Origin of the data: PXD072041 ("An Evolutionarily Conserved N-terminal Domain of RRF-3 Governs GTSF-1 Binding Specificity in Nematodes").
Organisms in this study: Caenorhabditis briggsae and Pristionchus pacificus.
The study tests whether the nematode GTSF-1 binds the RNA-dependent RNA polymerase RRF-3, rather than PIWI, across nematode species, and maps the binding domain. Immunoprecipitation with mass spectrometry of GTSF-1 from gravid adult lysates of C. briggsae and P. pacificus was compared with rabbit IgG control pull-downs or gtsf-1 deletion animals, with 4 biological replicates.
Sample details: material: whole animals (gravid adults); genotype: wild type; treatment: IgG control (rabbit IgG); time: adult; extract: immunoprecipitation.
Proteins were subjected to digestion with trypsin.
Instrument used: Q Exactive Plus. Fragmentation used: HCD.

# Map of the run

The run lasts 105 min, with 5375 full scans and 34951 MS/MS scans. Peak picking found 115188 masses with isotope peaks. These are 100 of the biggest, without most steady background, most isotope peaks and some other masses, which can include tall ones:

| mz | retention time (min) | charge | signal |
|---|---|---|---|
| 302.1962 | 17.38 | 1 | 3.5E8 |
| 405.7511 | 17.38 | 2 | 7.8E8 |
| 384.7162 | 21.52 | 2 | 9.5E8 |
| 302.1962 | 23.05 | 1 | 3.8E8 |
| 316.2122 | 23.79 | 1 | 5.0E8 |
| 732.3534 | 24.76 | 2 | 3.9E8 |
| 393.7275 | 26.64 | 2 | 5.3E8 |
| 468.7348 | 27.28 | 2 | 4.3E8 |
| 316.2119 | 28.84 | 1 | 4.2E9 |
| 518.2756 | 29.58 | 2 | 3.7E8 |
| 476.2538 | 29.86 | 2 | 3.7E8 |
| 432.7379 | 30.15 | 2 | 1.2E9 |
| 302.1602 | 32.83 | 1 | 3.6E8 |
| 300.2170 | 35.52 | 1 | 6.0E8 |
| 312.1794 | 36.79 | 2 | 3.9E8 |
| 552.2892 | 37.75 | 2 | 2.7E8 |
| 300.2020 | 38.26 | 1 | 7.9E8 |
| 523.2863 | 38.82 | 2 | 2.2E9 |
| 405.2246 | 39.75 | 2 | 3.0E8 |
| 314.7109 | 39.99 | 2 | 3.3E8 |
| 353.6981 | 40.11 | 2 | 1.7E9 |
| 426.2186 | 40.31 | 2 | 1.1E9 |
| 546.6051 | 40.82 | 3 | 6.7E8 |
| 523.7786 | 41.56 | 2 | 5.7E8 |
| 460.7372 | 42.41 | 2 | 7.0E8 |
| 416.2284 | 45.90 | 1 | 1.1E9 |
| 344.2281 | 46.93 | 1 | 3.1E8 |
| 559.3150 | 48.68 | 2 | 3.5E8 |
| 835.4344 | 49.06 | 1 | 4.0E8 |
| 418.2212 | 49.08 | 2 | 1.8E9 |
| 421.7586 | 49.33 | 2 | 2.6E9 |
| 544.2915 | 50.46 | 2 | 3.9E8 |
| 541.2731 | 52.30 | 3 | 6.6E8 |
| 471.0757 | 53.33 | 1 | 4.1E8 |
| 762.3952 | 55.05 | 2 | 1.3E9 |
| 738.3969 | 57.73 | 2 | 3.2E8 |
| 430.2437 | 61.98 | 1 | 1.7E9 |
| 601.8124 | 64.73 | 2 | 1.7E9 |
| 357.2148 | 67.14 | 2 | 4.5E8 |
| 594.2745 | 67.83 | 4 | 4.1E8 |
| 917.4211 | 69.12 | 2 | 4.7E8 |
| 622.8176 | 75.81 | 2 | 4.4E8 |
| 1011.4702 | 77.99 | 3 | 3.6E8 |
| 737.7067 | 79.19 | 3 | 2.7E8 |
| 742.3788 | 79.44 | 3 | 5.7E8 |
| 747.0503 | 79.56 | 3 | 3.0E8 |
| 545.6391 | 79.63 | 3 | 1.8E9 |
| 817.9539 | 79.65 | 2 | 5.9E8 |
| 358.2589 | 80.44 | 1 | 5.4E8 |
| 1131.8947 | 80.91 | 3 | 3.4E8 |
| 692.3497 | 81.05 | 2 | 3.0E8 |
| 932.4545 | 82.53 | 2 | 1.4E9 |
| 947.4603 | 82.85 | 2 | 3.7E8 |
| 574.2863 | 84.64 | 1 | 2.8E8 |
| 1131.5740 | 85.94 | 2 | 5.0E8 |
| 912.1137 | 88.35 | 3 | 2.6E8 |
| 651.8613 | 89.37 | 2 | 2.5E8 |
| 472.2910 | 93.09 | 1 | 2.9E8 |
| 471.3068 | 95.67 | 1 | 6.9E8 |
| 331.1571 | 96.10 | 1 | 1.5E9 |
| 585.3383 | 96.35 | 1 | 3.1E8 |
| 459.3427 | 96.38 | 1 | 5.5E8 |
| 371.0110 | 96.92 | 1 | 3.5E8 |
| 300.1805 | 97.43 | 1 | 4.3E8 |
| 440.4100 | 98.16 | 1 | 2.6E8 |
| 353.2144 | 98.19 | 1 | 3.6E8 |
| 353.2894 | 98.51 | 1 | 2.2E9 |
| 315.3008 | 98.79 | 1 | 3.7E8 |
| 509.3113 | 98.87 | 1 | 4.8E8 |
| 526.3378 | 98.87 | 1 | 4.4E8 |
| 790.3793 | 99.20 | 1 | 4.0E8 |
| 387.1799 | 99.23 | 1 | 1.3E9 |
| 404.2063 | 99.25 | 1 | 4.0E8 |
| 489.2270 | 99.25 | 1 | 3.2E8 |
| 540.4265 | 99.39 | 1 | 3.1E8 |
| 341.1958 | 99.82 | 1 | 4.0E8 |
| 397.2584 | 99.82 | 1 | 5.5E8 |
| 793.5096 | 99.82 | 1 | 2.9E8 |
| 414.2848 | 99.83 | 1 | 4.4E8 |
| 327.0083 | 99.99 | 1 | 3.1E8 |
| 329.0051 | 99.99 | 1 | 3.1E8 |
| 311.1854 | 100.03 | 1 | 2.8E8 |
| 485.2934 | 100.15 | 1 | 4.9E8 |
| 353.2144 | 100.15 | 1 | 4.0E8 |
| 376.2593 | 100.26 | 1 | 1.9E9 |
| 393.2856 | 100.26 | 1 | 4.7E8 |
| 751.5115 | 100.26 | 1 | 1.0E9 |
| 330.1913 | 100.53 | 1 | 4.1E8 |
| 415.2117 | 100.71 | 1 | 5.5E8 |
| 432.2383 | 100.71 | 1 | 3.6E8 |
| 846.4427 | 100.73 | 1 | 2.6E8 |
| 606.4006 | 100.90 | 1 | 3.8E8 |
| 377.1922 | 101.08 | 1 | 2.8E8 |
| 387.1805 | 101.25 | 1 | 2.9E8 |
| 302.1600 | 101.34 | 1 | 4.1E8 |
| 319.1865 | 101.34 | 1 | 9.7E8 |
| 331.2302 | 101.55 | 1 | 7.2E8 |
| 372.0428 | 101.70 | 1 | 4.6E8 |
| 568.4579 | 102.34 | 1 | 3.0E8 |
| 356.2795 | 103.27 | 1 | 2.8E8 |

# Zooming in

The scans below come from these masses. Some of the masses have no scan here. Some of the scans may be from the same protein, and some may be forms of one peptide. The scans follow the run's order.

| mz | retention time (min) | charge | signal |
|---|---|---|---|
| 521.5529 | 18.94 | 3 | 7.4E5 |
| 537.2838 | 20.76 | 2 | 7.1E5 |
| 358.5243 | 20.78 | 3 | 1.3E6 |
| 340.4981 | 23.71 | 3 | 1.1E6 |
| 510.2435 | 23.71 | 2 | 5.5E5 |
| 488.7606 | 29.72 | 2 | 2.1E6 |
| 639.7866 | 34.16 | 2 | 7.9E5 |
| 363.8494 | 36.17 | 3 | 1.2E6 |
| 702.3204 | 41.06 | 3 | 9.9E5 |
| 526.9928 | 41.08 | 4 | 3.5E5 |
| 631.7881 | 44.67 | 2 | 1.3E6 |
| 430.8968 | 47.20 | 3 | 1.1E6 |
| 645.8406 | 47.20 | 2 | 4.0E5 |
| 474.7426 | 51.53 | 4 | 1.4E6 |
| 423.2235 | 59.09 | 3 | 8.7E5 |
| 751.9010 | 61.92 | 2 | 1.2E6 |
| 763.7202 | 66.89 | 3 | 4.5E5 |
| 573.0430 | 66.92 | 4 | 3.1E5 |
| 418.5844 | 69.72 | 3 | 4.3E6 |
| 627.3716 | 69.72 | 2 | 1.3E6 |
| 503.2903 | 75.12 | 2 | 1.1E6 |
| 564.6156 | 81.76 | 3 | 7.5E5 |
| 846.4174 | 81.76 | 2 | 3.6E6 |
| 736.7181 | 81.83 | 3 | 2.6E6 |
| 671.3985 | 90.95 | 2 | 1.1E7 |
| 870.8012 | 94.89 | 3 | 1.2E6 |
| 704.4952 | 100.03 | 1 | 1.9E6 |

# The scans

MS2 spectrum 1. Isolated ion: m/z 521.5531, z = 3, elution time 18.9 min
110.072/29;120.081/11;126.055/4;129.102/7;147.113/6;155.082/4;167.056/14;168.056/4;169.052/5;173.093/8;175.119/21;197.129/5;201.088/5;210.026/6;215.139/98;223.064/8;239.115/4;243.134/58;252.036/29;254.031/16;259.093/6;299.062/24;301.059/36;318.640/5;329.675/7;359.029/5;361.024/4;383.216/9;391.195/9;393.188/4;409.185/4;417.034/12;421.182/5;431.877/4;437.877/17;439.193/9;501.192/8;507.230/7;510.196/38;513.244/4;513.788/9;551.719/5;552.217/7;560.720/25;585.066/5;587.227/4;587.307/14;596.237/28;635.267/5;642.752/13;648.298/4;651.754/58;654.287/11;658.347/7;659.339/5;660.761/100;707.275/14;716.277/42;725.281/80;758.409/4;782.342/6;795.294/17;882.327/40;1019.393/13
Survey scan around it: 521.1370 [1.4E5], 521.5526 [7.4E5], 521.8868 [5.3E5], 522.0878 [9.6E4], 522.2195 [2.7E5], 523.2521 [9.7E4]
Peptide: LEEATHSC[Carbamidomethyl]DESER
Probability: 0.99
Source protein: Lev-11 (WBGene00113939, A0A2A6BMJ3, Pristionchus pacificus)
Peak annotations: 175.119 (y1 +R), 391.195 (y3 +SE), 635.267 (y5 +DE), 795.294 (y6 +C[Carbamidomethyl]), 882.327 (y7 +S), 1019.393 (y8 +H), 510.196 (y8++), 560.720 (y9++ +T), 596.237 (y10++ +A), 660.761 (y11++ +E), 725.281 (y12++ +E), 243.134 (b2 +LE), 501.192 (y8-H2O++), 551.719 (y9-H2O++), 651.754 (y11-H2O++), 716.277 (y12-H2O++), 215.139 (a2), 155.082 (internal-AT-H2O), 173.093 (internal-AT), 201.088 (internal-EA), 239.115 (internal-TH), 259.093 (internal-EE), 439.193 (internal-EATH), 110.072 (imm. H)

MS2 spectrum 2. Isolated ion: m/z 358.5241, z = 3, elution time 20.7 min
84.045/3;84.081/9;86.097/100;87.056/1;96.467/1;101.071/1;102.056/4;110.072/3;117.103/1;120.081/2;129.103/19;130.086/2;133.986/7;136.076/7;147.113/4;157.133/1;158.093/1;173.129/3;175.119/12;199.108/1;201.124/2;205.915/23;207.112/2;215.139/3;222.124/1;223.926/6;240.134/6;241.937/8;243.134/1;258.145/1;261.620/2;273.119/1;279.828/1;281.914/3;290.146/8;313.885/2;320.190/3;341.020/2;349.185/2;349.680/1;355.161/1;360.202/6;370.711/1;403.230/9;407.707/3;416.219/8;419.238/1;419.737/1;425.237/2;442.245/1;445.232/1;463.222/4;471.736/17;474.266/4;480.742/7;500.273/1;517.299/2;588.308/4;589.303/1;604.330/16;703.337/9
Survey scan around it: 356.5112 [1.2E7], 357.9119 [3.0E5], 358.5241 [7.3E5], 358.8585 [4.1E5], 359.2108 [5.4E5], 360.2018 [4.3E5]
Peptide: IEKDNALDR
Probability: 0.99
Source protein: Lev-11 (WBGene00113939, A0A2A6BMJ3, Pristionchus pacificus)
Peak annotations: 175.119 (y1 +R), 290.146 (y2 +D), 403.230 (y3 +L), 474.266 (y4 +A), 588.308 (y5 +N), 703.337 (y6 +D), 416.219 (y7++ +K), 480.742 (y8++ +E), 243.134 (b2 +IE), 158.093 (y1-NH3), 273.119 (y2-NH3), 407.707 (y7-NH3++), 471.736 (y8-H2O++), 215.139 (a2), 240.134 (internal-EK-H2O), 258.145 (internal-EK), 84.045 (imm. E-H2O), 84.081 (imm. K-NH3), 86.097 (imm. L/I), 87.056 (imm. N), 102.056 (imm. E)

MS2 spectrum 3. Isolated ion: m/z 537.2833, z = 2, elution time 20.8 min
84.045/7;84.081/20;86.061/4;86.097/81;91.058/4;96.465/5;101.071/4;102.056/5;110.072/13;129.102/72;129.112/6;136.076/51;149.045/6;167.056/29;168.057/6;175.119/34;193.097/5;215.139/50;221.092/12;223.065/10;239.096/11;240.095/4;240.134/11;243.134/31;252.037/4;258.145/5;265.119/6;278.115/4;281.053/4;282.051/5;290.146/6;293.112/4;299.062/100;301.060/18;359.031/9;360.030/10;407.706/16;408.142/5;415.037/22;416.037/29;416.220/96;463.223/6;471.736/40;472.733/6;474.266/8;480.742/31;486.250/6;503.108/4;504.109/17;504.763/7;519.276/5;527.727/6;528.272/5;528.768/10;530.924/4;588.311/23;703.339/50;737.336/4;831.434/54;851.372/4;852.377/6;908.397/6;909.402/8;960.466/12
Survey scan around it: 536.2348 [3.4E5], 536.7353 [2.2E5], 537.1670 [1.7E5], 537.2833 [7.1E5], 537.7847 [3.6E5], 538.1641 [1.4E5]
Same neutral mass as scan 2, in a different charge state and at about the same time. Shared peaks include that scan's b2, y1, y2, y4, y5, y6, y7++ and y8++.
Peptide: IEKDNALDR
Probability: 0.99
Source protein: Lev-11 (WBGene00113939, A0A2A6BMJ3, Pristionchus pacificus)
Peak annotations: 175.119 (y1 +R), 290.146 (y2 +D), 474.266 (y4 +AL), 588.311 (y5 +N), 703.339 (y6 +D), 831.434 (y7 +K), 416.220 (y7++), 480.742 (y8++ +E), 243.134 (b2 +IE), 407.706 (y7-NH3++), 471.736 (y8-H2O++), 215.139 (a2), 528.768 (precursor-NH3++), 240.134 (internal-EK-H2O), 258.145 (internal-EK), 84.045 (imm. E-H2O), 84.081 (imm. K-NH3), 86.097 (imm. L/I), 102.056 (imm. E)
Probably co-isolated: YGGGGGGYGGGGR (2+), giving 221.092 (b2), 278.115 (b3), 737.336 (y9), 851.372 (y11), 908.397 (y12)

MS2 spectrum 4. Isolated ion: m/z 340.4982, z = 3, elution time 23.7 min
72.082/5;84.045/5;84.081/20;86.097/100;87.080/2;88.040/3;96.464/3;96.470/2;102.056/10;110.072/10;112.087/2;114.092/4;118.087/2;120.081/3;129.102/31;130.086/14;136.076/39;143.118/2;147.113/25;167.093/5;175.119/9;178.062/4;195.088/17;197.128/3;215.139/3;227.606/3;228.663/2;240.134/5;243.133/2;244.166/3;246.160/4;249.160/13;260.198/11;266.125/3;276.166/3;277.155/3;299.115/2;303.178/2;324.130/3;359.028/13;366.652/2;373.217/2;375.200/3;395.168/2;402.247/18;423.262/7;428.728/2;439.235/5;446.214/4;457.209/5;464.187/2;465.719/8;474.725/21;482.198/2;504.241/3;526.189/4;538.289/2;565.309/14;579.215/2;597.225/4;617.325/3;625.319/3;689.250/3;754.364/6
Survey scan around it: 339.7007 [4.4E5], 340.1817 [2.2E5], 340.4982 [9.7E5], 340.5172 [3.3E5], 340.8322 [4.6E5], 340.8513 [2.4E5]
Peptide: AGHESDYLK
Probability: 0.99
Source protein: Uncharacterized protein (WBGene00276011, A0A2A6B9W6, Pristionchus pacificus)
Peak annotations: 147.113 (y1 +K), 260.198 (y2 +L), 423.262 (y3 +Y), 538.289 (y4 +D), 625.319 (y5 +S), 754.364 (y6 +E), 446.214 (y7++ +H), 474.725 (y8++ +G), 266.125 (b3 +AGH), 395.168 (b4 +E), 482.198 (b5 +S), 597.225 (b6 +D), 299.115 (b6++), 129.102 (y1-H2O), 130.086 (y1-NH3), 465.719 (y8-H2O++), 464.187 (b5-H2O), 579.215 (b6-H2O), 167.093 (internal-GH-CO), 195.088 (internal-GH), 249.160 (internal-YL-CO), 277.155 (internal-YL), 324.130 (internal-GHE), 84.045 (imm. E-H2O), 84.081 (imm. K-NH3), 86.097 (imm. L/I), 88.040 (imm. D), 102.056 (imm. E), 110.072 (imm. H), 136.076 (imm. Y)

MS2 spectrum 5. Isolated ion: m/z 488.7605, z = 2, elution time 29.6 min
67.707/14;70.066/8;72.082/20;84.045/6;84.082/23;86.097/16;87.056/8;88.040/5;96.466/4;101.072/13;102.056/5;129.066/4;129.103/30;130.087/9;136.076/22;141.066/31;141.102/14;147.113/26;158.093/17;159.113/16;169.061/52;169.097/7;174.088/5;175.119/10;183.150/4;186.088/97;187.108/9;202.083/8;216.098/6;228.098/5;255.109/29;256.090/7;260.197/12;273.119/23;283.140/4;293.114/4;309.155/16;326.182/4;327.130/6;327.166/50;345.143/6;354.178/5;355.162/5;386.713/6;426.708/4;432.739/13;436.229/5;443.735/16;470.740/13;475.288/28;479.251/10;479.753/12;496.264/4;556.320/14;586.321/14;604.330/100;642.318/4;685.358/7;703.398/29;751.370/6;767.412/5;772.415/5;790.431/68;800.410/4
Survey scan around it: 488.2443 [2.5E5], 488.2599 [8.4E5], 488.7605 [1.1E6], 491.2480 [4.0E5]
Peptide: ANSVESQLK picked at isotope +1
Probability: 0.99
Source protein: Lev-11 (WBGene00113939, A0A2A6BMJ3, Pristionchus pacificus)
Peak annotations: 147.113 (y1 +K), 260.197 (y2 +L), 475.288 (y4 +SQ), 604.330 (y5 +E), 703.398 (y6 +V), 790.431 (y7 +S), 186.088 (b2 +AN), 273.119 (b3 +S), 129.103 (y1-H2O), 130.087 (y1-NH3), 586.321 (y5-H2O), 772.415 (y7-H2O), 386.713 (y7-H2O++), 443.735 (y8-H2O++), 169.061 (b2-NH3), 255.109 (b3-H2O), 256.090 (b3-NH3), 354.178 (b4-H2O), 355.162 (b4-NH3), 158.093 (a2), 479.251 (precursor-H2O++), 159.113 (internal-SV-CO), 169.097 (internal-SV-H2O), 174.088 (internal-NS-CO), 187.108 (internal-SV), 202.083 (internal-NS), 216.098 (internal-SQ), 327.130 (internal-ESQ-H2O), 345.143 (internal-ESQ), 72.082 (imm. V), 84.045 (imm. E-H2O), 84.082 (imm. K-NH3), 86.097 (imm. L/I), 87.056 (imm. N), 101.072 (imm. Q), 102.056 (imm. E), 479.753 (precursor-H2O++ 13C)

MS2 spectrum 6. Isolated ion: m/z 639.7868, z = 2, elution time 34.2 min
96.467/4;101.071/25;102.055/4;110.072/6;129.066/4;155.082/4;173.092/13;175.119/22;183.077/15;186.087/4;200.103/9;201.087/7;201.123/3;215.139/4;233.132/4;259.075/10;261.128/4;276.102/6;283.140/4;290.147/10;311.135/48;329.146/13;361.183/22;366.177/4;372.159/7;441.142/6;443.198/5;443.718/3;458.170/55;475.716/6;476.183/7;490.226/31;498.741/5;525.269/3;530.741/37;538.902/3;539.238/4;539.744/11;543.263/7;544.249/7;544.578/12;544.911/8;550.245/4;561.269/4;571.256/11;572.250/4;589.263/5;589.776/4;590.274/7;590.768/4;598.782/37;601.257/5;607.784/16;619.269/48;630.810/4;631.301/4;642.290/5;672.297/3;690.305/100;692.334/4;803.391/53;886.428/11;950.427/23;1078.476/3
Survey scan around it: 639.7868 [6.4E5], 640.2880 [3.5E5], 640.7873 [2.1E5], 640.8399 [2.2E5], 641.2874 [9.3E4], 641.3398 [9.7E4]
Peptide: EAQM[Oxidation]LAEEADR
Probability: 0.99
Source protein: Lev-11 (WBGene00113939, A0A2A6BMJ3, Pristionchus pacificus)
Peak annotations: 175.119 (y1 +R), 290.147 (y2 +D), 361.183 (y3 +A), 490.226 (y4 +E), 619.269 (y5 +E), 690.305 (y6 +A), 803.391 (y7 +L), 950.427 (y8 +M[Oxidation]), 475.716 (y8++), 1078.476 (y9 +Q), 539.744 (y9++), 201.087 (b2 +EA), 329.146 (b3 +Q), 476.183 (b4 +M[Oxidation]), 589.263 (b5 +L), 601.257 (y5-H2O), 672.297 (y6-H2O), 886.428 (y8-CH4SO), 443.718 (y8-CH4SO++), 530.741 (y9-H2O++), 183.077 (b2-H2O), 311.135 (b3-H2O), 458.170 (b4-H2O), 525.269 (b5-CH4SO), 571.256 (b5-H2O), 642.290 (b6-H2O), 102.055 (a1), 173.092 (a2), 561.269 (a5), 607.784 (precursor-CH4SO++), 200.103 (internal-AQ), 233.132 (internal-M[Oxidation]L-CO), 261.128 (internal-M[Oxidation]L), 276.102 (internal-QM[Oxidation]), 101.071 (imm. Q)

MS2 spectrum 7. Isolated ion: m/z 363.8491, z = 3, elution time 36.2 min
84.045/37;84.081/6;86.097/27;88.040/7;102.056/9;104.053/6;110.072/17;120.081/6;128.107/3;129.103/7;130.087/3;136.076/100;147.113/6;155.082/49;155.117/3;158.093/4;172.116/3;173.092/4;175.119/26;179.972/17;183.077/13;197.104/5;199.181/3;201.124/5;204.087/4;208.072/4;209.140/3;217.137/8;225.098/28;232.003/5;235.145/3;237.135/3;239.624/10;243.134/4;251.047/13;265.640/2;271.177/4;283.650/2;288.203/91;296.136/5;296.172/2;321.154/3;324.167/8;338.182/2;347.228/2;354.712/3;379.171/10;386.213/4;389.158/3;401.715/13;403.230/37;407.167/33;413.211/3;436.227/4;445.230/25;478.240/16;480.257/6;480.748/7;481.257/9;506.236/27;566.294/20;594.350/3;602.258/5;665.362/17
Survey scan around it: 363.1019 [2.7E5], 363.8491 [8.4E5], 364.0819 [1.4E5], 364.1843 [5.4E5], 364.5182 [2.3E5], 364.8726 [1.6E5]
Peptide: EASHVYDLR
Probability: 0.99
Source protein: Uncharacterized protein (WBGene00276011, A0A2A6B9W6, Pristionchus pacificus)
Peak annotations: 175.119 (y1 +R), 288.203 (y2 +L), 403.230 (y3 +D), 566.294 (y4 +Y), 283.650 (y4++), 665.362 (y5 +V), 401.715 (y6++ +H), 445.230 (y7++ +S), 480.748 (y8++ +A), 158.093 (y1-NH3), 271.177 (y2-NH3), 436.227 (y7-H2O++), 183.077 (b2-H2O), 407.167 (b4-H2O), 204.087 (b4-H2O++), 506.236 (b5-H2O), 102.056 (a1), 173.092 (a2), 197.104 (internal-SH-CO), 209.140 (internal-HV-CO), 225.098 (internal-SH), 237.135 (internal-HV), 296.136 (internal-ASH), 324.167 (internal-SHV), 84.045 (imm. E-H2O), 86.097 (imm. L/I), 88.040 (imm. D), 110.072 (imm. H), 136.076 (imm. Y)

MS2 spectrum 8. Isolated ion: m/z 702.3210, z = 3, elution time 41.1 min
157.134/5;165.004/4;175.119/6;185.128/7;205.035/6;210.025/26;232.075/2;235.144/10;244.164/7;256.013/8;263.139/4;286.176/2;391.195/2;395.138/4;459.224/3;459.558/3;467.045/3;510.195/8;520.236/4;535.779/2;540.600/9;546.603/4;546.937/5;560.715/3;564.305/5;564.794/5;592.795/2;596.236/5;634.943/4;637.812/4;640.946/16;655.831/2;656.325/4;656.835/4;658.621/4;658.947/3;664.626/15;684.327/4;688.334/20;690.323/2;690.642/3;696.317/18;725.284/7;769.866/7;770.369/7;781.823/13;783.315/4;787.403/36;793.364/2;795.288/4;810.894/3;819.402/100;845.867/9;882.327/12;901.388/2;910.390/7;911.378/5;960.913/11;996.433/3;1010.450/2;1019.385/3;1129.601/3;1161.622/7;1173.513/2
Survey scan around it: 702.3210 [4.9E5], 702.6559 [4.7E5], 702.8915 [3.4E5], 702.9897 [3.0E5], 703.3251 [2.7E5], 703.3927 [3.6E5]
Against scan 1, this peptide measures about 542.30 Da heavier. Shared peaks include scan 1's y3, y6, y7, y8, y8++, y9++, y10++ and y12++.
Peptide: IATEKLEEATHSC[Carbamidomethyl]DESER
Probability: 0.99
Source protein: Lev-11 (WBGene00113939, A0A2A6BMJ3, Pristionchus pacificus)
Peak annotations: 175.119 (y1 +R), 391.195 (y3 +SE), 520.236 (y4 +E), 795.288 (y6 +C[Carbamidomethyl]D), 882.327 (y7 +S), 1019.385 (y8 +H), 510.195 (y8++), 560.715 (y9++ +T), 596.236 (y10++ +A), 725.284 (y12++ +EE), 781.823 (y13++ +L), 845.867 (y14++ +K), 910.390 (y15++ +E), 960.913 (y16++ +T), 640.946 (y16+++), 996.433 (y17++ +A), 664.626 (y17+++), 185.128 (b2 +IA), 286.176 (b3 +T), 655.831 (b12++), 793.364 (b14++ +C[Carbamidomethyl]D), 901.388 (b16++ +ES), 157.134 (a2), 696.317 (precursor-H2O+++)

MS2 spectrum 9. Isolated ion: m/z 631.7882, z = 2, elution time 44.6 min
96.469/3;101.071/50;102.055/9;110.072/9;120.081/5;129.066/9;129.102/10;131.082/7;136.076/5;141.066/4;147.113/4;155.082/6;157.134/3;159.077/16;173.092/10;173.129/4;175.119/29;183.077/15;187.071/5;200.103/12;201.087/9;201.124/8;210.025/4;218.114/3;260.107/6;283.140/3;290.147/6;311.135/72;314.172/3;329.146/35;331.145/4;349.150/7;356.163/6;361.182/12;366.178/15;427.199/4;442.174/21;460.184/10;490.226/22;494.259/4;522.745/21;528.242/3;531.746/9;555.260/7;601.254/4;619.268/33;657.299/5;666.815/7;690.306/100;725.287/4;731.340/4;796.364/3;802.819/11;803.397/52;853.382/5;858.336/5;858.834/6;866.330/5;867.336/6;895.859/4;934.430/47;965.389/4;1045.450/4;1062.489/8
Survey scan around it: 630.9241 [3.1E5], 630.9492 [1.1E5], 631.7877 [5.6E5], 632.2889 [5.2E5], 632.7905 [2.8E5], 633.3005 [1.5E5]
Relative to scan 6, this peptide measures about 16.00 Da lighter. The peaks in common include scan 6's b3, y1, y2, y3, y4, y5, y6 and y7. Shifted by that mass, divided by the ion's charge: that scan's b4 to 460.184, y8 to 934.430, y9 to 1062.489, y9++ to 531.746.
Peptide: EAQMLAEEADR
Probability: 0.99
Source protein: Lev-11 (WBGene00113939, A0A2A6BMJ3, Pristionchus pacificus)
Peak annotations: 175.119 (y1 +R), 290.147 (y2 +D), 361.182 (y3 +A), 490.226 (y4 +E), 619.268 (y5 +E), 690.306 (y6 +A), 803.397 (y7 +L), 934.430 (y8 +M), 1062.489 (y9 +Q), 531.746 (y9++), 201.087 (b2 +EA), 329.146 (b3 +Q), 460.184 (b4 +M), 601.254 (y5-H2O), 522.745 (y9-H2O++), 183.077 (b2-H2O), 311.135 (b3-H2O), 442.174 (b4-H2O), 555.260 (b5-H2O), 102.055 (a1), 173.092 (a2), 159.077 (internal-AD-CO), 187.071 (internal-AD), 200.103 (internal-AQ), 260.107 (internal-QM), 314.172 (internal-LAE), 331.145 (internal-AQM), 101.071 (imm. Q)

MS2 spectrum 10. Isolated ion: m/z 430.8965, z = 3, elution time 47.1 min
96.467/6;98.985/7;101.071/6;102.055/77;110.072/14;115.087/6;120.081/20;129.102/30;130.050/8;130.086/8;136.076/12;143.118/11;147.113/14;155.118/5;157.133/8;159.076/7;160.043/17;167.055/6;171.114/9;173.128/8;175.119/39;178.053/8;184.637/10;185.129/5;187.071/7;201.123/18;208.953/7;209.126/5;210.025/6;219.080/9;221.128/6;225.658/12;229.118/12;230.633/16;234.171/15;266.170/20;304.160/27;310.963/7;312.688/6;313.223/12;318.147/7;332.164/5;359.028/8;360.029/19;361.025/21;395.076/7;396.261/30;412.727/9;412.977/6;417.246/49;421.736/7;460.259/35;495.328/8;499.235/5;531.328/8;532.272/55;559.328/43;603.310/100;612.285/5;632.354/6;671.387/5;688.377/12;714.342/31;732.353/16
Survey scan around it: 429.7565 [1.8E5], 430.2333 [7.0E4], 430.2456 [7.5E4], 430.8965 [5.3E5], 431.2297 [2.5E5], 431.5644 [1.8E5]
Peptide: KLAM[Oxidation]VEADLER
Probability: 0.99
Source protein: Lev-11 (WBGene00113939, A0A2A6BMJ3, Pristionchus pacificus)
Peak annotations: 175.119 (y1 +R), 304.160 (y2 +E), 417.246 (y3 +L), 209.126 (y3++), 532.272 (y4 +D), 603.310 (y5 +A), 732.353 (y6 +E), 313.223 (b3 +KLA), 460.259 (b4 +M[Oxidation]), 230.633 (b4++), 559.328 (b5 +V), 688.377 (b6 +E), 714.342 (y6-H2O), 396.261 (b4-CH4SO), 495.328 (b5-CH4SO), 157.133 (internal-LA-CO), 159.076 (internal-AD-CO), 185.129 (internal-LA), 187.071 (internal-AD), 201.123 (internal-VE-CO), 219.080 (internal-AM[Oxidation]), 229.118 (internal-VE), 318.147 (internal-AM[Oxidation]V), 332.164 (internal-LAM[Oxidation]), 102.055 (imm. E)

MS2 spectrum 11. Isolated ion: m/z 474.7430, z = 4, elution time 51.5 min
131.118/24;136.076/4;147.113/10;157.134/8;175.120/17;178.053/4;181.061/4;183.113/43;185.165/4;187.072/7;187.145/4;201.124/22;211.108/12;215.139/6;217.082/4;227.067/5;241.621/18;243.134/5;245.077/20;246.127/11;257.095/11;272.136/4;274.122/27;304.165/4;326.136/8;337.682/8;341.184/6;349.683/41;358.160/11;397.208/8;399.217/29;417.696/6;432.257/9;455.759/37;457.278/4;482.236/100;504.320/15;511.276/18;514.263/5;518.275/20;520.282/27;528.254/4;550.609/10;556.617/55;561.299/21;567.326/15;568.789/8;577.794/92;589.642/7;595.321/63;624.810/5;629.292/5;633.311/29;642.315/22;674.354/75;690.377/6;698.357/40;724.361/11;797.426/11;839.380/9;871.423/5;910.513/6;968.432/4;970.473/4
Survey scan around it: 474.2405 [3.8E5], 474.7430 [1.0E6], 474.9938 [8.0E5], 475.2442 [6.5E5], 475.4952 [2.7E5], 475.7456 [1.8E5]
Peptide: EVDRLEDELVHEKER
Probability: 0.99
Source protein: Lev-11 (WBGene00113939, A0A2A6BMJ3, Pristionchus pacificus)
Peak annotations: 175.120 (y1 +R), 304.165 (y2 +E), 432.257 (y3 +K), 561.299 (y4 +E), 698.357 (y5 +H), 349.683 (y5++), 797.426 (y6 +V), 399.217 (y6++), 910.513 (y7 +L), 455.759 (y7++), 520.282 (y8++ +E), 577.794 (y9++ +D), 642.315 (y10++ +E), 518.275 (y12+++ +RL), 556.617 (y13+++ +D), 589.642 (y14+++ +V), 511.276 (y8-H2O++), 568.789 (y9-H2O++), 633.311 (y10-H2O++), 211.108 (b2-H2O), 326.136 (b3-H2O), 482.236 (b4-H2O), 241.621 (b4-H2O++), 595.321 (b5-H2O), 724.361 (b6-H2O), 968.432 (b8-H2O), 201.124 (a2), 215.139 (internal-LE-CO), 217.082 (internal-ED-CO), 227.067 (internal-ED-H2O), 243.134 (internal-LE), 245.077 (internal-ED), 272.136 (internal-DR), 358.160 (internal-LED), 514.263 (internal-DRLE)

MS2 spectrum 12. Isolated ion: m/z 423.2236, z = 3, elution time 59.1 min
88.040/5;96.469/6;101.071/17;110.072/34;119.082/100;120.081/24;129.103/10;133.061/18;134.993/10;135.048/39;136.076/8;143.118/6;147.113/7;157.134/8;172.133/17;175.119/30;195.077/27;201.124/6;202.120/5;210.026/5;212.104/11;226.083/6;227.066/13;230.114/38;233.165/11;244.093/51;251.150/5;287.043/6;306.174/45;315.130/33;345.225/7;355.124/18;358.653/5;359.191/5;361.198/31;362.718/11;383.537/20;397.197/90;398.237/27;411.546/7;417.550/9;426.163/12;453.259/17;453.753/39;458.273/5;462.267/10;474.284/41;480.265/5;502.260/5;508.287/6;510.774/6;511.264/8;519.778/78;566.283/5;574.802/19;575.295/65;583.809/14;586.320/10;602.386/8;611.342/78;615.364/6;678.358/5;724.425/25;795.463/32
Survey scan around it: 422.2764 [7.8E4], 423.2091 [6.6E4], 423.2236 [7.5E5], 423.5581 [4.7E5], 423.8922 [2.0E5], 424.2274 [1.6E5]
Peptide: TQDQAIHLWR
Probability: 0.99
Source protein: Uncharacterized protein (WBGene00276011, A0A2A6B9W6, Pristionchus pacificus)
Peak annotations: 175.119 (y1 +R), 361.198 (y2 +W), 474.284 (y3 +L), 611.342 (y4 +H), 306.174 (y4++), 724.425 (y5 +I), 362.718 (y5++), 795.463 (y6 +A), 398.237 (y6++), 462.267 (y7++ +Q), 519.778 (y8++ +D), 583.809 (y9++ +Q), 230.114 (b2 +TQ), 453.753 (y7-NH3++), 510.774 (y8-H2O++), 511.264 (y8-NH3++), 574.802 (y9-H2O++), 575.295 (y9-NH3++), 212.104 (b2-H2O), 202.120 (a2), 417.550 (precursor-NH3+++), 244.093 (internal-QD), 251.150 (internal-IH), 315.130 (internal-DQA), 88.040 (imm. D), 101.071 (imm. Q), 110.072 (imm. H)

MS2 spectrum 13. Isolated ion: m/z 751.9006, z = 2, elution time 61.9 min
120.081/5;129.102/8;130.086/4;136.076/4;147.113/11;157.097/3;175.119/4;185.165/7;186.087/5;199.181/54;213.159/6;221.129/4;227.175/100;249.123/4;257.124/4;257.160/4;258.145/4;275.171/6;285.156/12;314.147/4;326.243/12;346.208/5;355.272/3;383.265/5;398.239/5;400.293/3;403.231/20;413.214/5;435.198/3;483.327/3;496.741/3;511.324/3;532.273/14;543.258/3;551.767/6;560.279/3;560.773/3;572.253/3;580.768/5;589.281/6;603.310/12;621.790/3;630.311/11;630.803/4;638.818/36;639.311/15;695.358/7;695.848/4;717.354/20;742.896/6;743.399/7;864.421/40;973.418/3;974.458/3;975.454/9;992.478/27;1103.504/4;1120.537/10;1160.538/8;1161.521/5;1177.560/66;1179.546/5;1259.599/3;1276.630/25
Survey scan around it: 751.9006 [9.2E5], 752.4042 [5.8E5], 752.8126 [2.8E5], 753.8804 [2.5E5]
Peptide: LLVGQQFNAEGAQK
Probability: 0.99
Source protein: Uncharacterized protein (WBGene00276011, A0A2A6B9W6, Pristionchus pacificus)
Peak annotations: 147.113 (y1 +K), 275.171 (y2 +Q), 346.208 (y3 +A), 403.231 (y4 +G), 532.273 (y5 +E), 603.310 (y6 +A), 717.354 (y7 +N), 864.421 (y8 +F), 992.478 (y9 +Q), 496.741 (y9++), 1120.537 (y10 +Q), 560.773 (y10++), 1177.560 (y11 +G), 589.281 (y11++), 1276.630 (y12 +V), 638.818 (y12++), 695.358 (y13++ +L), 227.175 (b2 +LL), 326.243 (b3 +V), 383.265 (b4 +G), 511.324 (b5 +Q), 129.102 (y1-H2O), 130.086 (y1-NH3), 257.160 (y2-H2O), 258.145 (y2-NH3), 975.454 (y9-NH3), 1103.504 (y10-NH3), 551.767 (y10-H2O++), 1160.538 (y11-NH3), 580.768 (y11-NH3++), 1259.599 (y12-NH3), 630.311 (y12-NH3++), 199.181 (a2), 355.272 (a4), 483.327 (a5), 742.896 (precursor-H2O++), 157.097 (internal-VG), 185.165 (internal-LV-CO), 186.087 (internal-GQ), 213.159 (internal-LV), 257.124 (internal-QQ), 285.156 (internal-VGQ), 314.147 (internal-GQQ), 398.239 (internal-LVGQ), 413.214 (internal-VGQQ), 120.081 (imm. F), 743.399 (precursor-H2O++ 13C)

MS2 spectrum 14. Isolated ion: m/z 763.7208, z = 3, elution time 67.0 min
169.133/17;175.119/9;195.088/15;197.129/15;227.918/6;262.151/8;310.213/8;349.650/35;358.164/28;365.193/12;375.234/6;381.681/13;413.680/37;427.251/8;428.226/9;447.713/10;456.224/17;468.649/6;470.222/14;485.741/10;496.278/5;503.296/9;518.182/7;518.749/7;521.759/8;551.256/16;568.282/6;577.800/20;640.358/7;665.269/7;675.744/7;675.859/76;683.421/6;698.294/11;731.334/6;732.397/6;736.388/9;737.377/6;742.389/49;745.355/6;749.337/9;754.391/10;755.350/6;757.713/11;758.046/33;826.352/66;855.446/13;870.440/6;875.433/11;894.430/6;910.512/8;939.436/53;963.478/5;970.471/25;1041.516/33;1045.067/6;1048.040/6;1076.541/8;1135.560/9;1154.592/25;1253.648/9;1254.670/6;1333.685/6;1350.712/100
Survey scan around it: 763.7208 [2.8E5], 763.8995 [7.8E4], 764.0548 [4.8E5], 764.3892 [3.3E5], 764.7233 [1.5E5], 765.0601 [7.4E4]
Peptide: HGGLGEM[Oxidation]QIPVLADTNHQISR
Probability: 0.99
Source protein: thioredoxin-dependent peroxiredoxin (WBGene00117900, A0A2A6B876, Pristionchus pacificus)
Peak annotations: 175.119 (y1 +R), 262.151 (y2 +S), 375.234 (y3 +I), 503.296 (y4 +Q), 640.358 (y5 +H), 754.391 (y6 +N), 855.446 (y7 +T), 428.226 (y7++), 970.471 (y8 +D), 485.741 (y8++), 1041.516 (y9 +A), 1154.592 (y10 +L), 577.800 (y10++), 1253.648 (y11 +V), 1350.712 (y12 +P), 675.859 (y12++), 732.397 (y13++ +I), 1048.040 (y19++), 1076.541 (y20++ +G), 195.088 (b2 +HG), 365.193 (b4 +GL), 551.256 (b6 +GE), 698.294 (b7 +M[Oxidation]), 349.650 (b7++), 826.352 (b8 +Q), 413.680 (b8++), 939.436 (b9 +I), 470.222 (b9++), 518.749 (b10++ +P), 1135.560 (b11 +V), 568.282 (b11++), 736.388 (y6-H2O), 737.377 (y6-NH3), 1333.685 (y12-NH3), 875.433 (b9-CH4SO), 742.389 (precursor-CH4SO+++), 757.713 (precursor-H2O+++), 758.046 (precursor-NH3+++), 169.133 (internal-PV-CO), 197.129 (internal-PV), 310.213 (internal-IPV), 496.278 (internal-PVLAD)

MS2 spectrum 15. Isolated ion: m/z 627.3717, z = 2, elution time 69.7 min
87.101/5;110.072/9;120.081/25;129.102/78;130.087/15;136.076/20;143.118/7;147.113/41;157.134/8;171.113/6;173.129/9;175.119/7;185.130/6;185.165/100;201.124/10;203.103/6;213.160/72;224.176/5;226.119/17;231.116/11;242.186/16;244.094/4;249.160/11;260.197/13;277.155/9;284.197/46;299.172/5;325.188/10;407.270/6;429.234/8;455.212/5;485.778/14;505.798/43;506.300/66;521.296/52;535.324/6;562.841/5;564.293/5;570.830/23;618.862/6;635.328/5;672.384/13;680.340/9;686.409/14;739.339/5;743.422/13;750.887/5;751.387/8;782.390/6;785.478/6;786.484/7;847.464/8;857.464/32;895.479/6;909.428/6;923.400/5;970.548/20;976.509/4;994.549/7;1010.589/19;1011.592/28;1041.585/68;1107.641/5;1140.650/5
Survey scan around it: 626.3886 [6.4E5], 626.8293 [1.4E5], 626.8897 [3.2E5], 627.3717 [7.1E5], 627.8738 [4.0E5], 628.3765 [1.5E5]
Peptide: IVALNAHQFLK
Probability: 0.99
Source protein: rRNA 2'-O-methyltransferase fibrillarin (fib1, A1BQ81, Pristionchus pacificus)
Peak annotations: 147.113 (y1 +K), 260.197 (y2 +L), 407.270 (y3 +F), 535.324 (y4 +Q), 672.384 (y5 +H), 743.422 (y6 +A), 857.464 (y7 +N), 429.234 (y7++), 970.548 (y8 +L), 485.778 (y8++), 1041.585 (y9 +A), 521.296 (y9++), 1140.650 (y10 +V), 570.830 (y10++), 213.160 (b2 +IV), 284.197 (b3 +A), 994.549 (b9), 1107.641 (b10 +L), 129.102 (y1-H2O), 130.087 (y1-NH3), 242.186 (y2-H2O), 185.165 (a2), 618.862 (precursor-NH3++), 143.118 (internal-VA-CO), 157.134 (internal-AL-CO), 171.113 (internal-VA), 185.130 (internal-AL), 299.172 (internal-ALN), 110.072 (imm. H), 120.081 (imm. F)

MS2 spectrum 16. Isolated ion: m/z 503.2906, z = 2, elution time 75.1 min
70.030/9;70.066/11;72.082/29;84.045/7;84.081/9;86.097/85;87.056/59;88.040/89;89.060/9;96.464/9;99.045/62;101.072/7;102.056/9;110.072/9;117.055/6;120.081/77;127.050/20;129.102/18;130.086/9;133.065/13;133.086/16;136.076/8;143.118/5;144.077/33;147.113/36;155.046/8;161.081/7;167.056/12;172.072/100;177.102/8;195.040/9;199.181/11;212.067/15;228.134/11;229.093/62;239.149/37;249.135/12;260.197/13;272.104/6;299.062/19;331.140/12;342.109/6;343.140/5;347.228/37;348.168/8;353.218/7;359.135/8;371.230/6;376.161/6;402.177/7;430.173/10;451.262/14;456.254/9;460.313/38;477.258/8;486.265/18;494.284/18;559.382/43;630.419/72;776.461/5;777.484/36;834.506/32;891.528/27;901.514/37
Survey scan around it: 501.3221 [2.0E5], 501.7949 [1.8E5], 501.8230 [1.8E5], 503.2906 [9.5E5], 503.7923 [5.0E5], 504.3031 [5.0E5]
Peptide: NGGFAVISIK
Probability: 0.99
Source protein: rRNA 2'-O-methyltransferase fibrillarin (fib1, A1BQ81, Pristionchus pacificus)
Peak annotations: 147.113 (y1 +K), 260.197 (y2 +I), 347.228 (y3 +S), 460.313 (y4 +I), 559.382 (y5 +V), 630.419 (y6 +A), 777.484 (y7 +F), 834.506 (y8 +G), 891.528 (y9 +G), 172.072 (b2 +NG), 229.093 (b3 +G), 376.161 (b4 +F), 129.102 (y1-H2O), 130.086 (y1-NH3), 155.046 (b2-NH3), 212.067 (b3-NH3), 359.135 (b4-NH3), 430.173 (b5-NH3), 87.056 (a1), 144.077 (a2), 348.168 (a4), 494.284 (precursor-H2O++), 371.230 (internal-AVIS), 72.082 (imm. V), 84.081 (imm. K-NH3), 86.097 (imm. L/I), 120.081 (imm. F)

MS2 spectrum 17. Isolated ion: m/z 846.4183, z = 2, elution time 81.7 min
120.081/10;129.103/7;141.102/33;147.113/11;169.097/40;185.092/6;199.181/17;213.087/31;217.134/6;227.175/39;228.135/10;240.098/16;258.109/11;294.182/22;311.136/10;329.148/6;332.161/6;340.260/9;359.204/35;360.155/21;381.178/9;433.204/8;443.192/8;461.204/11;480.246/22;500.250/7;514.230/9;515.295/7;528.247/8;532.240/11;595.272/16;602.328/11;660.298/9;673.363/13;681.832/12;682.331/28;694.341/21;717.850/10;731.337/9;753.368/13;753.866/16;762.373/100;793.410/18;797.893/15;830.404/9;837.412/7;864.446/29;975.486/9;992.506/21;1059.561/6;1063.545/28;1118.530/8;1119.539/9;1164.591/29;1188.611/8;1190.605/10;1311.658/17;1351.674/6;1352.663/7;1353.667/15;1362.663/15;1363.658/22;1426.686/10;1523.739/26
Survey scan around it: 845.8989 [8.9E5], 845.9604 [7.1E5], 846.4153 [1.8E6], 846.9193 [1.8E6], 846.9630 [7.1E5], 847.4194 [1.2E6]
Peptide: PAPDFTAQAVVDGEFK
Probability: 0.99
Source protein: thioredoxin-dependent peroxiredoxin (WBGene00117900, A0A2A6B876, Pristionchus pacificus)
Peak annotations: 147.113 (y1 +K), 294.182 (y2 +F), 480.246 (y4 +GE), 595.272 (y5 +D), 694.341 (y6 +V), 793.410 (y7 +V), 864.446 (y8 +A), 992.506 (y9 +Q), 1063.545 (y10 +A), 1164.591 (y11 +T), 1311.658 (y12 +F), 1426.686 (y13 +D), 1523.739 (y14 +P), 762.373 (y14++), 797.893 (y15++ +A), 169.097 (b2 +PA), 381.178 (b4 +PD), 528.247 (b5 +F), 129.103 (y1-H2O), 975.486 (y9-NH3), 753.368 (y14-H2O++), 753.866 (y14-NH3++), 141.102 (a2), 500.250 (a5), 837.412 (precursor-H2O++), 185.092 (internal-PD-CO), 213.087 (internal-PD), 360.155 (internal-PDF), 461.204 (internal-PDFT), 532.240 (internal-PDFTA), 660.298 (internal-PDFTAQ), 120.081 (imm. F)

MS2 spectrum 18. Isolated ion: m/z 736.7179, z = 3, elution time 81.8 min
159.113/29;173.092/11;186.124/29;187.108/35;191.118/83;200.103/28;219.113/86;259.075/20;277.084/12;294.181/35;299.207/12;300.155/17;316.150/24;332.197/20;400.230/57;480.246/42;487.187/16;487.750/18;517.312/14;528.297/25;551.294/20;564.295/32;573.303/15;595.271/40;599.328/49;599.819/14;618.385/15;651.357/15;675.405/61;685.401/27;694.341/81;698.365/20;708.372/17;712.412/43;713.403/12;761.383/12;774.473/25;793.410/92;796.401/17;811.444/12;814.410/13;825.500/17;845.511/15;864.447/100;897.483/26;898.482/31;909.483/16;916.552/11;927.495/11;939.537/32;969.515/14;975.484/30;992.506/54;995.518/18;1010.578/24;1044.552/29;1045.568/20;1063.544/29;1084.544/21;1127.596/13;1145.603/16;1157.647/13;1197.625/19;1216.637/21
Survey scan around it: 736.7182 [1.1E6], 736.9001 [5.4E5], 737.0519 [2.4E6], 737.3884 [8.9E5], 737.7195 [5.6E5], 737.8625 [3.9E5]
Against scan 17, this peptide measures about 516.31 Da heavier. The peaks in common include that scan's y2, y4, y5, y6, y7, y8, y9 and y10. Shifted by that mass: scan 17's b2 to 685.401 (b7 here), b4 to 897.483 (b9 here), b5 to 1044.552 (b10 here).
Peptide: AFIGKPAPDFTAQAVVDGEFK
Probability: 0.99
Source protein: thioredoxin-dependent peroxiredoxin (WBGene00117900, A0A2A6B876, Pristionchus pacificus)
Peak annotations: 294.181 (y2 +FK), 480.246 (y4 +GE), 595.271 (y5 +D), 694.341 (y6 +V), 793.410 (y7 +V), 864.447 (y8 +A), 992.506 (y9 +Q), 1063.544 (y10 +A), 995.518 (y19++), 219.113 (b2 +AF), 332.197 (b3 +I), 517.312 (b5 +GK), 685.401 (b7 +PA), 897.483 (b9 +PD), 1044.552 (b10 +F), 1145.603 (b11 +T), 573.303 (b11++), 1216.637 (b12 +A), 708.372 (b14++ +QA), 975.484 (y9-NH3), 487.750 (y9-H2O++), 1127.596 (b11-H2O), 564.295 (b11-H2O++), 599.819 (b12-H2O++), 191.118 (a2), 173.092 (internal-TA), 186.124 (internal-GK), 200.103 (internal-AQ), 299.207 (internal-IGK)

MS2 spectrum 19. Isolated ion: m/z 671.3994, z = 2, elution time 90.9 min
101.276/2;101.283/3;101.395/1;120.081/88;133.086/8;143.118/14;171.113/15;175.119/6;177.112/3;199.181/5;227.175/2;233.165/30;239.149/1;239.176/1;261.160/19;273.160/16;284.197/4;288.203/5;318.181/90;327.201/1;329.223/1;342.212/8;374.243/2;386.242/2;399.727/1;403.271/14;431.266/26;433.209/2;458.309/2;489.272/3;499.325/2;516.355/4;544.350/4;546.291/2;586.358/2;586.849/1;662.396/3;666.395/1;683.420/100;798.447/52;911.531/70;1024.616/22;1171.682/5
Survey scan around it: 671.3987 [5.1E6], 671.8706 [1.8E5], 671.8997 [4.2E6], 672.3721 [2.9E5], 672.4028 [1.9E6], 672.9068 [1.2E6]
Peptide: GLFIIDPQGILR
Probability: 0.99
Source protein: thioredoxin-dependent peroxiredoxin (WBGene00117900, A0A2A6B876, Pristionchus pacificus)
Peak annotations: 175.119 (y1 +R), 288.203 (y2 +L), 458.309 (y4 +GI), 683.420 (y6 +PQ), 342.212 (y6++), 798.447 (y7 +D), 399.727 (y7++), 911.531 (y8 +I), 1024.616 (y9 +I), 1171.682 (y10 +F), 171.113 (b2 +GL), 318.181 (b3 +F), 431.266 (b4 +I), 544.350 (b5 +I), 666.395 (y6-NH3), 143.118 (a2), 403.271 (a4), 516.355 (a5), 662.396 (precursor-H2O++), 199.181 (internal-II-CO), 227.175 (internal-II), 233.165 (internal-LF-CO), 261.160 (internal-LF), 284.197 (internal-GIL), 374.243 (internal-LFI), 489.272 (internal-FIID), 120.081 (imm. F)

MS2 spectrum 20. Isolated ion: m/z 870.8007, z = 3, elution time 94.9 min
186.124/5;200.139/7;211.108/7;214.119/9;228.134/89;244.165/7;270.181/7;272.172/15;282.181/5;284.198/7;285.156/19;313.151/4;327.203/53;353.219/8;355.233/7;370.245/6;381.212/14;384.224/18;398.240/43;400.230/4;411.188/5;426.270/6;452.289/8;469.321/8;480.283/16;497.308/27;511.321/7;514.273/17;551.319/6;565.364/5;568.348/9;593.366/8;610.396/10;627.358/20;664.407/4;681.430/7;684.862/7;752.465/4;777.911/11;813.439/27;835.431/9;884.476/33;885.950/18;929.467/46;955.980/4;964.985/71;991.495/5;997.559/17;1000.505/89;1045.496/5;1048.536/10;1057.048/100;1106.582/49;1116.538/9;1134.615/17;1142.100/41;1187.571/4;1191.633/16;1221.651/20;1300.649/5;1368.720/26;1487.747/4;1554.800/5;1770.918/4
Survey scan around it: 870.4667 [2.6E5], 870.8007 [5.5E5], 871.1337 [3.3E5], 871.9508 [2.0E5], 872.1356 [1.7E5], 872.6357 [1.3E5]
Peptide: LNVAVLAASTDSVFSHLAWINQPR picked at isotope +1
Probability: 0.98
Source protein: thioredoxin-dependent peroxiredoxin (WBGene00117900, A0A2A6B876, Pristionchus pacificus)
Peak annotations: 272.172 (y2 +PR), 400.230 (y3 +Q), 514.273 (y4 +N), 627.358 (y5 +I), 813.439 (y6 +W), 884.476 (y7 +A), 997.559 (y8 +L), 1134.615 (y9 +H), 1221.651 (y10 +S), 1368.720 (y11 +F), 684.862 (y11++), 777.911 (y13++ +SV), 835.431 (y14++ +D), 885.950 (y15++ +T), 929.467 (y16++ +S), 964.985 (y17++ +A), 1000.505 (y18++ +A), 1057.048 (y19++ +L), 1106.582 (y20++ +V), 1142.100 (y21++ +A), 1191.633 (y22++ +V), 228.134 (b2 +LN), 327.203 (b3 +V), 398.240 (b4 +A), 497.308 (b5 +V), 610.396 (b6 +L), 681.430 (b7 +A), 752.465 (b8 +A), 955.980 (y17-H2O++), 991.495 (y18-H2O++), 1048.536 (y19-NH3++), 211.108 (b2-NH3), 381.212 (b4-NH3), 480.283 (b5-NH3), 593.366 (b6-NH3), 664.407 (b7-NH3), 200.139 (a2), 370.245 (a4), 186.124 (internal-NV-CO), 214.119 (internal-NV), 270.181 (internal-VAV), 284.198 (internal-AVL), 285.156 (internal-NVA), 355.233 (internal-AVLA), 384.224 (internal-NVAV)

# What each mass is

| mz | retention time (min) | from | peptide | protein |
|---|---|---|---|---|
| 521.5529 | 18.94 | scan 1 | LEEATHSC[Carbamidomethyl]DESER | Lev-11 (A0A2A6BMJ3) |
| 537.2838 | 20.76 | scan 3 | IEKDNALDR | Lev-11 (A0A2A6BMJ3) |
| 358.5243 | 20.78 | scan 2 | IEKDNALDR | Lev-11 (A0A2A6BMJ3) |
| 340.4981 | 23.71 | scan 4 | AGHESDYLK | Uncharacterized protein (A0A2A6B9W6) |
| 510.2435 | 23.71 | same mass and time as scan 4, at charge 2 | AGHESDYLK | Uncharacterized protein (A0A2A6B9W6) |
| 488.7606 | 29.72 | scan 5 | ANSVESQLK picked at isotope +1 | Lev-11 (A0A2A6BMJ3) |
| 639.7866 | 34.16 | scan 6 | EAQM[Oxidation]LAEEADR | Lev-11 (A0A2A6BMJ3) |
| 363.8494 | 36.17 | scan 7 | EASHVYDLR | Uncharacterized protein (A0A2A6B9W6) |
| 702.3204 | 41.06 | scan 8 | IATEKLEEATHSC[Carbamidomethyl]DESER | Lev-11 (A0A2A6BMJ3) |
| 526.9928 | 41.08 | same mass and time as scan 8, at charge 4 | IATEKLEEATHSC[Carbamidomethyl]DESER | Lev-11 (A0A2A6BMJ3) |
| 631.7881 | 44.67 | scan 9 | EAQMLAEEADR | Lev-11 (A0A2A6BMJ3) |
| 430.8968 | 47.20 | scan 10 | KLAM[Oxidation]VEADLER | Lev-11 (A0A2A6BMJ3) |
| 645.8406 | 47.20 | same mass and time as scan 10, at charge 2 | KLAM[Oxidation]VEADLER | Lev-11 (A0A2A6BMJ3) |
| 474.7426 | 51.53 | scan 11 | EVDRLEDELVHEKER | Lev-11 (A0A2A6BMJ3) |
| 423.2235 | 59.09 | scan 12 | TQDQAIHLWR | Uncharacterized protein (A0A2A6B9W6) |
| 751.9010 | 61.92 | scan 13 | LLVGQQFNAEGAQK | Uncharacterized protein (A0A2A6B9W6) |
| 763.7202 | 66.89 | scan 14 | HGGLGEM[Oxidation]QIPVLADTNHQISR | thioredoxin-dependent peroxiredoxin (A0A2A6B876) |
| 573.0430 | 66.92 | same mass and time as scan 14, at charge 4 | HGGLGEM[Oxidation]QIPVLADTNHQISR | thioredoxin-dependent peroxiredoxin (A0A2A6B876) |
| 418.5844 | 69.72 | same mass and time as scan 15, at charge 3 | IVALNAHQFLK | fib1 |
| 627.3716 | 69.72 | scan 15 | IVALNAHQFLK | fib1 |
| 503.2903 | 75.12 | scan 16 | NGGFAVISIK | fib1 |
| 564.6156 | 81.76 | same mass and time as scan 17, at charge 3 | PAPDFTAQAVVDGEFK | thioredoxin-dependent peroxiredoxin (A0A2A6B876) |
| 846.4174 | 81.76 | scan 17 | PAPDFTAQAVVDGEFK | thioredoxin-dependent peroxiredoxin (A0A2A6B876) |
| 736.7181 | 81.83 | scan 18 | AFIGKPAPDFTAQAVVDGEFK | thioredoxin-dependent peroxiredoxin (A0A2A6B876) |
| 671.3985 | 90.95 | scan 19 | GLFIIDPQGILR | thioredoxin-dependent peroxiredoxin (A0A2A6B876) |
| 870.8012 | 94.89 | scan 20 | LNVAVLAASTDSVFSHLAWINQPR picked at isotope +1 | thioredoxin-dependent peroxiredoxin (A0A2A6B876) |
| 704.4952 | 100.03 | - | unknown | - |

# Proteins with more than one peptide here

- Scans 1, 2, 3, 5, 6, 8, 9, 10 and 11: 7 peptides of Lev-11 (WBGene00113939, A0A2A6BMJ3, Pristionchus pacificus). These scans cover residues 37-45, 221-238, 412-431, 439-449 and 523-537 of its 555 residues.
- Scans 4, 7, 12 and 13: 4 peptides of Uncharacterized protein (WBGene00276011, A0A2A6B9W6, Pristionchus pacificus). These scans cover residues 65-78, 101-109, 138-147 and 200-208 of its 794 residues.
- Scans 14, 17, 18, 19 and 20: 5 peptides of thioredoxin-dependent peroxiredoxin (WBGene00117900, A0A2A6B876, Pristionchus pacificus). These scans cover residues 8-28, 70-93, 95-115 and 135-146 of its 202 residues.
- Scans 15 and 16: 2 peptides of rRNA 2'-O-methyltransferase fibrillarin (fib1, A1BQ81, Pristionchus pacificus). These scans cover residues 39-59 of its 114 residues.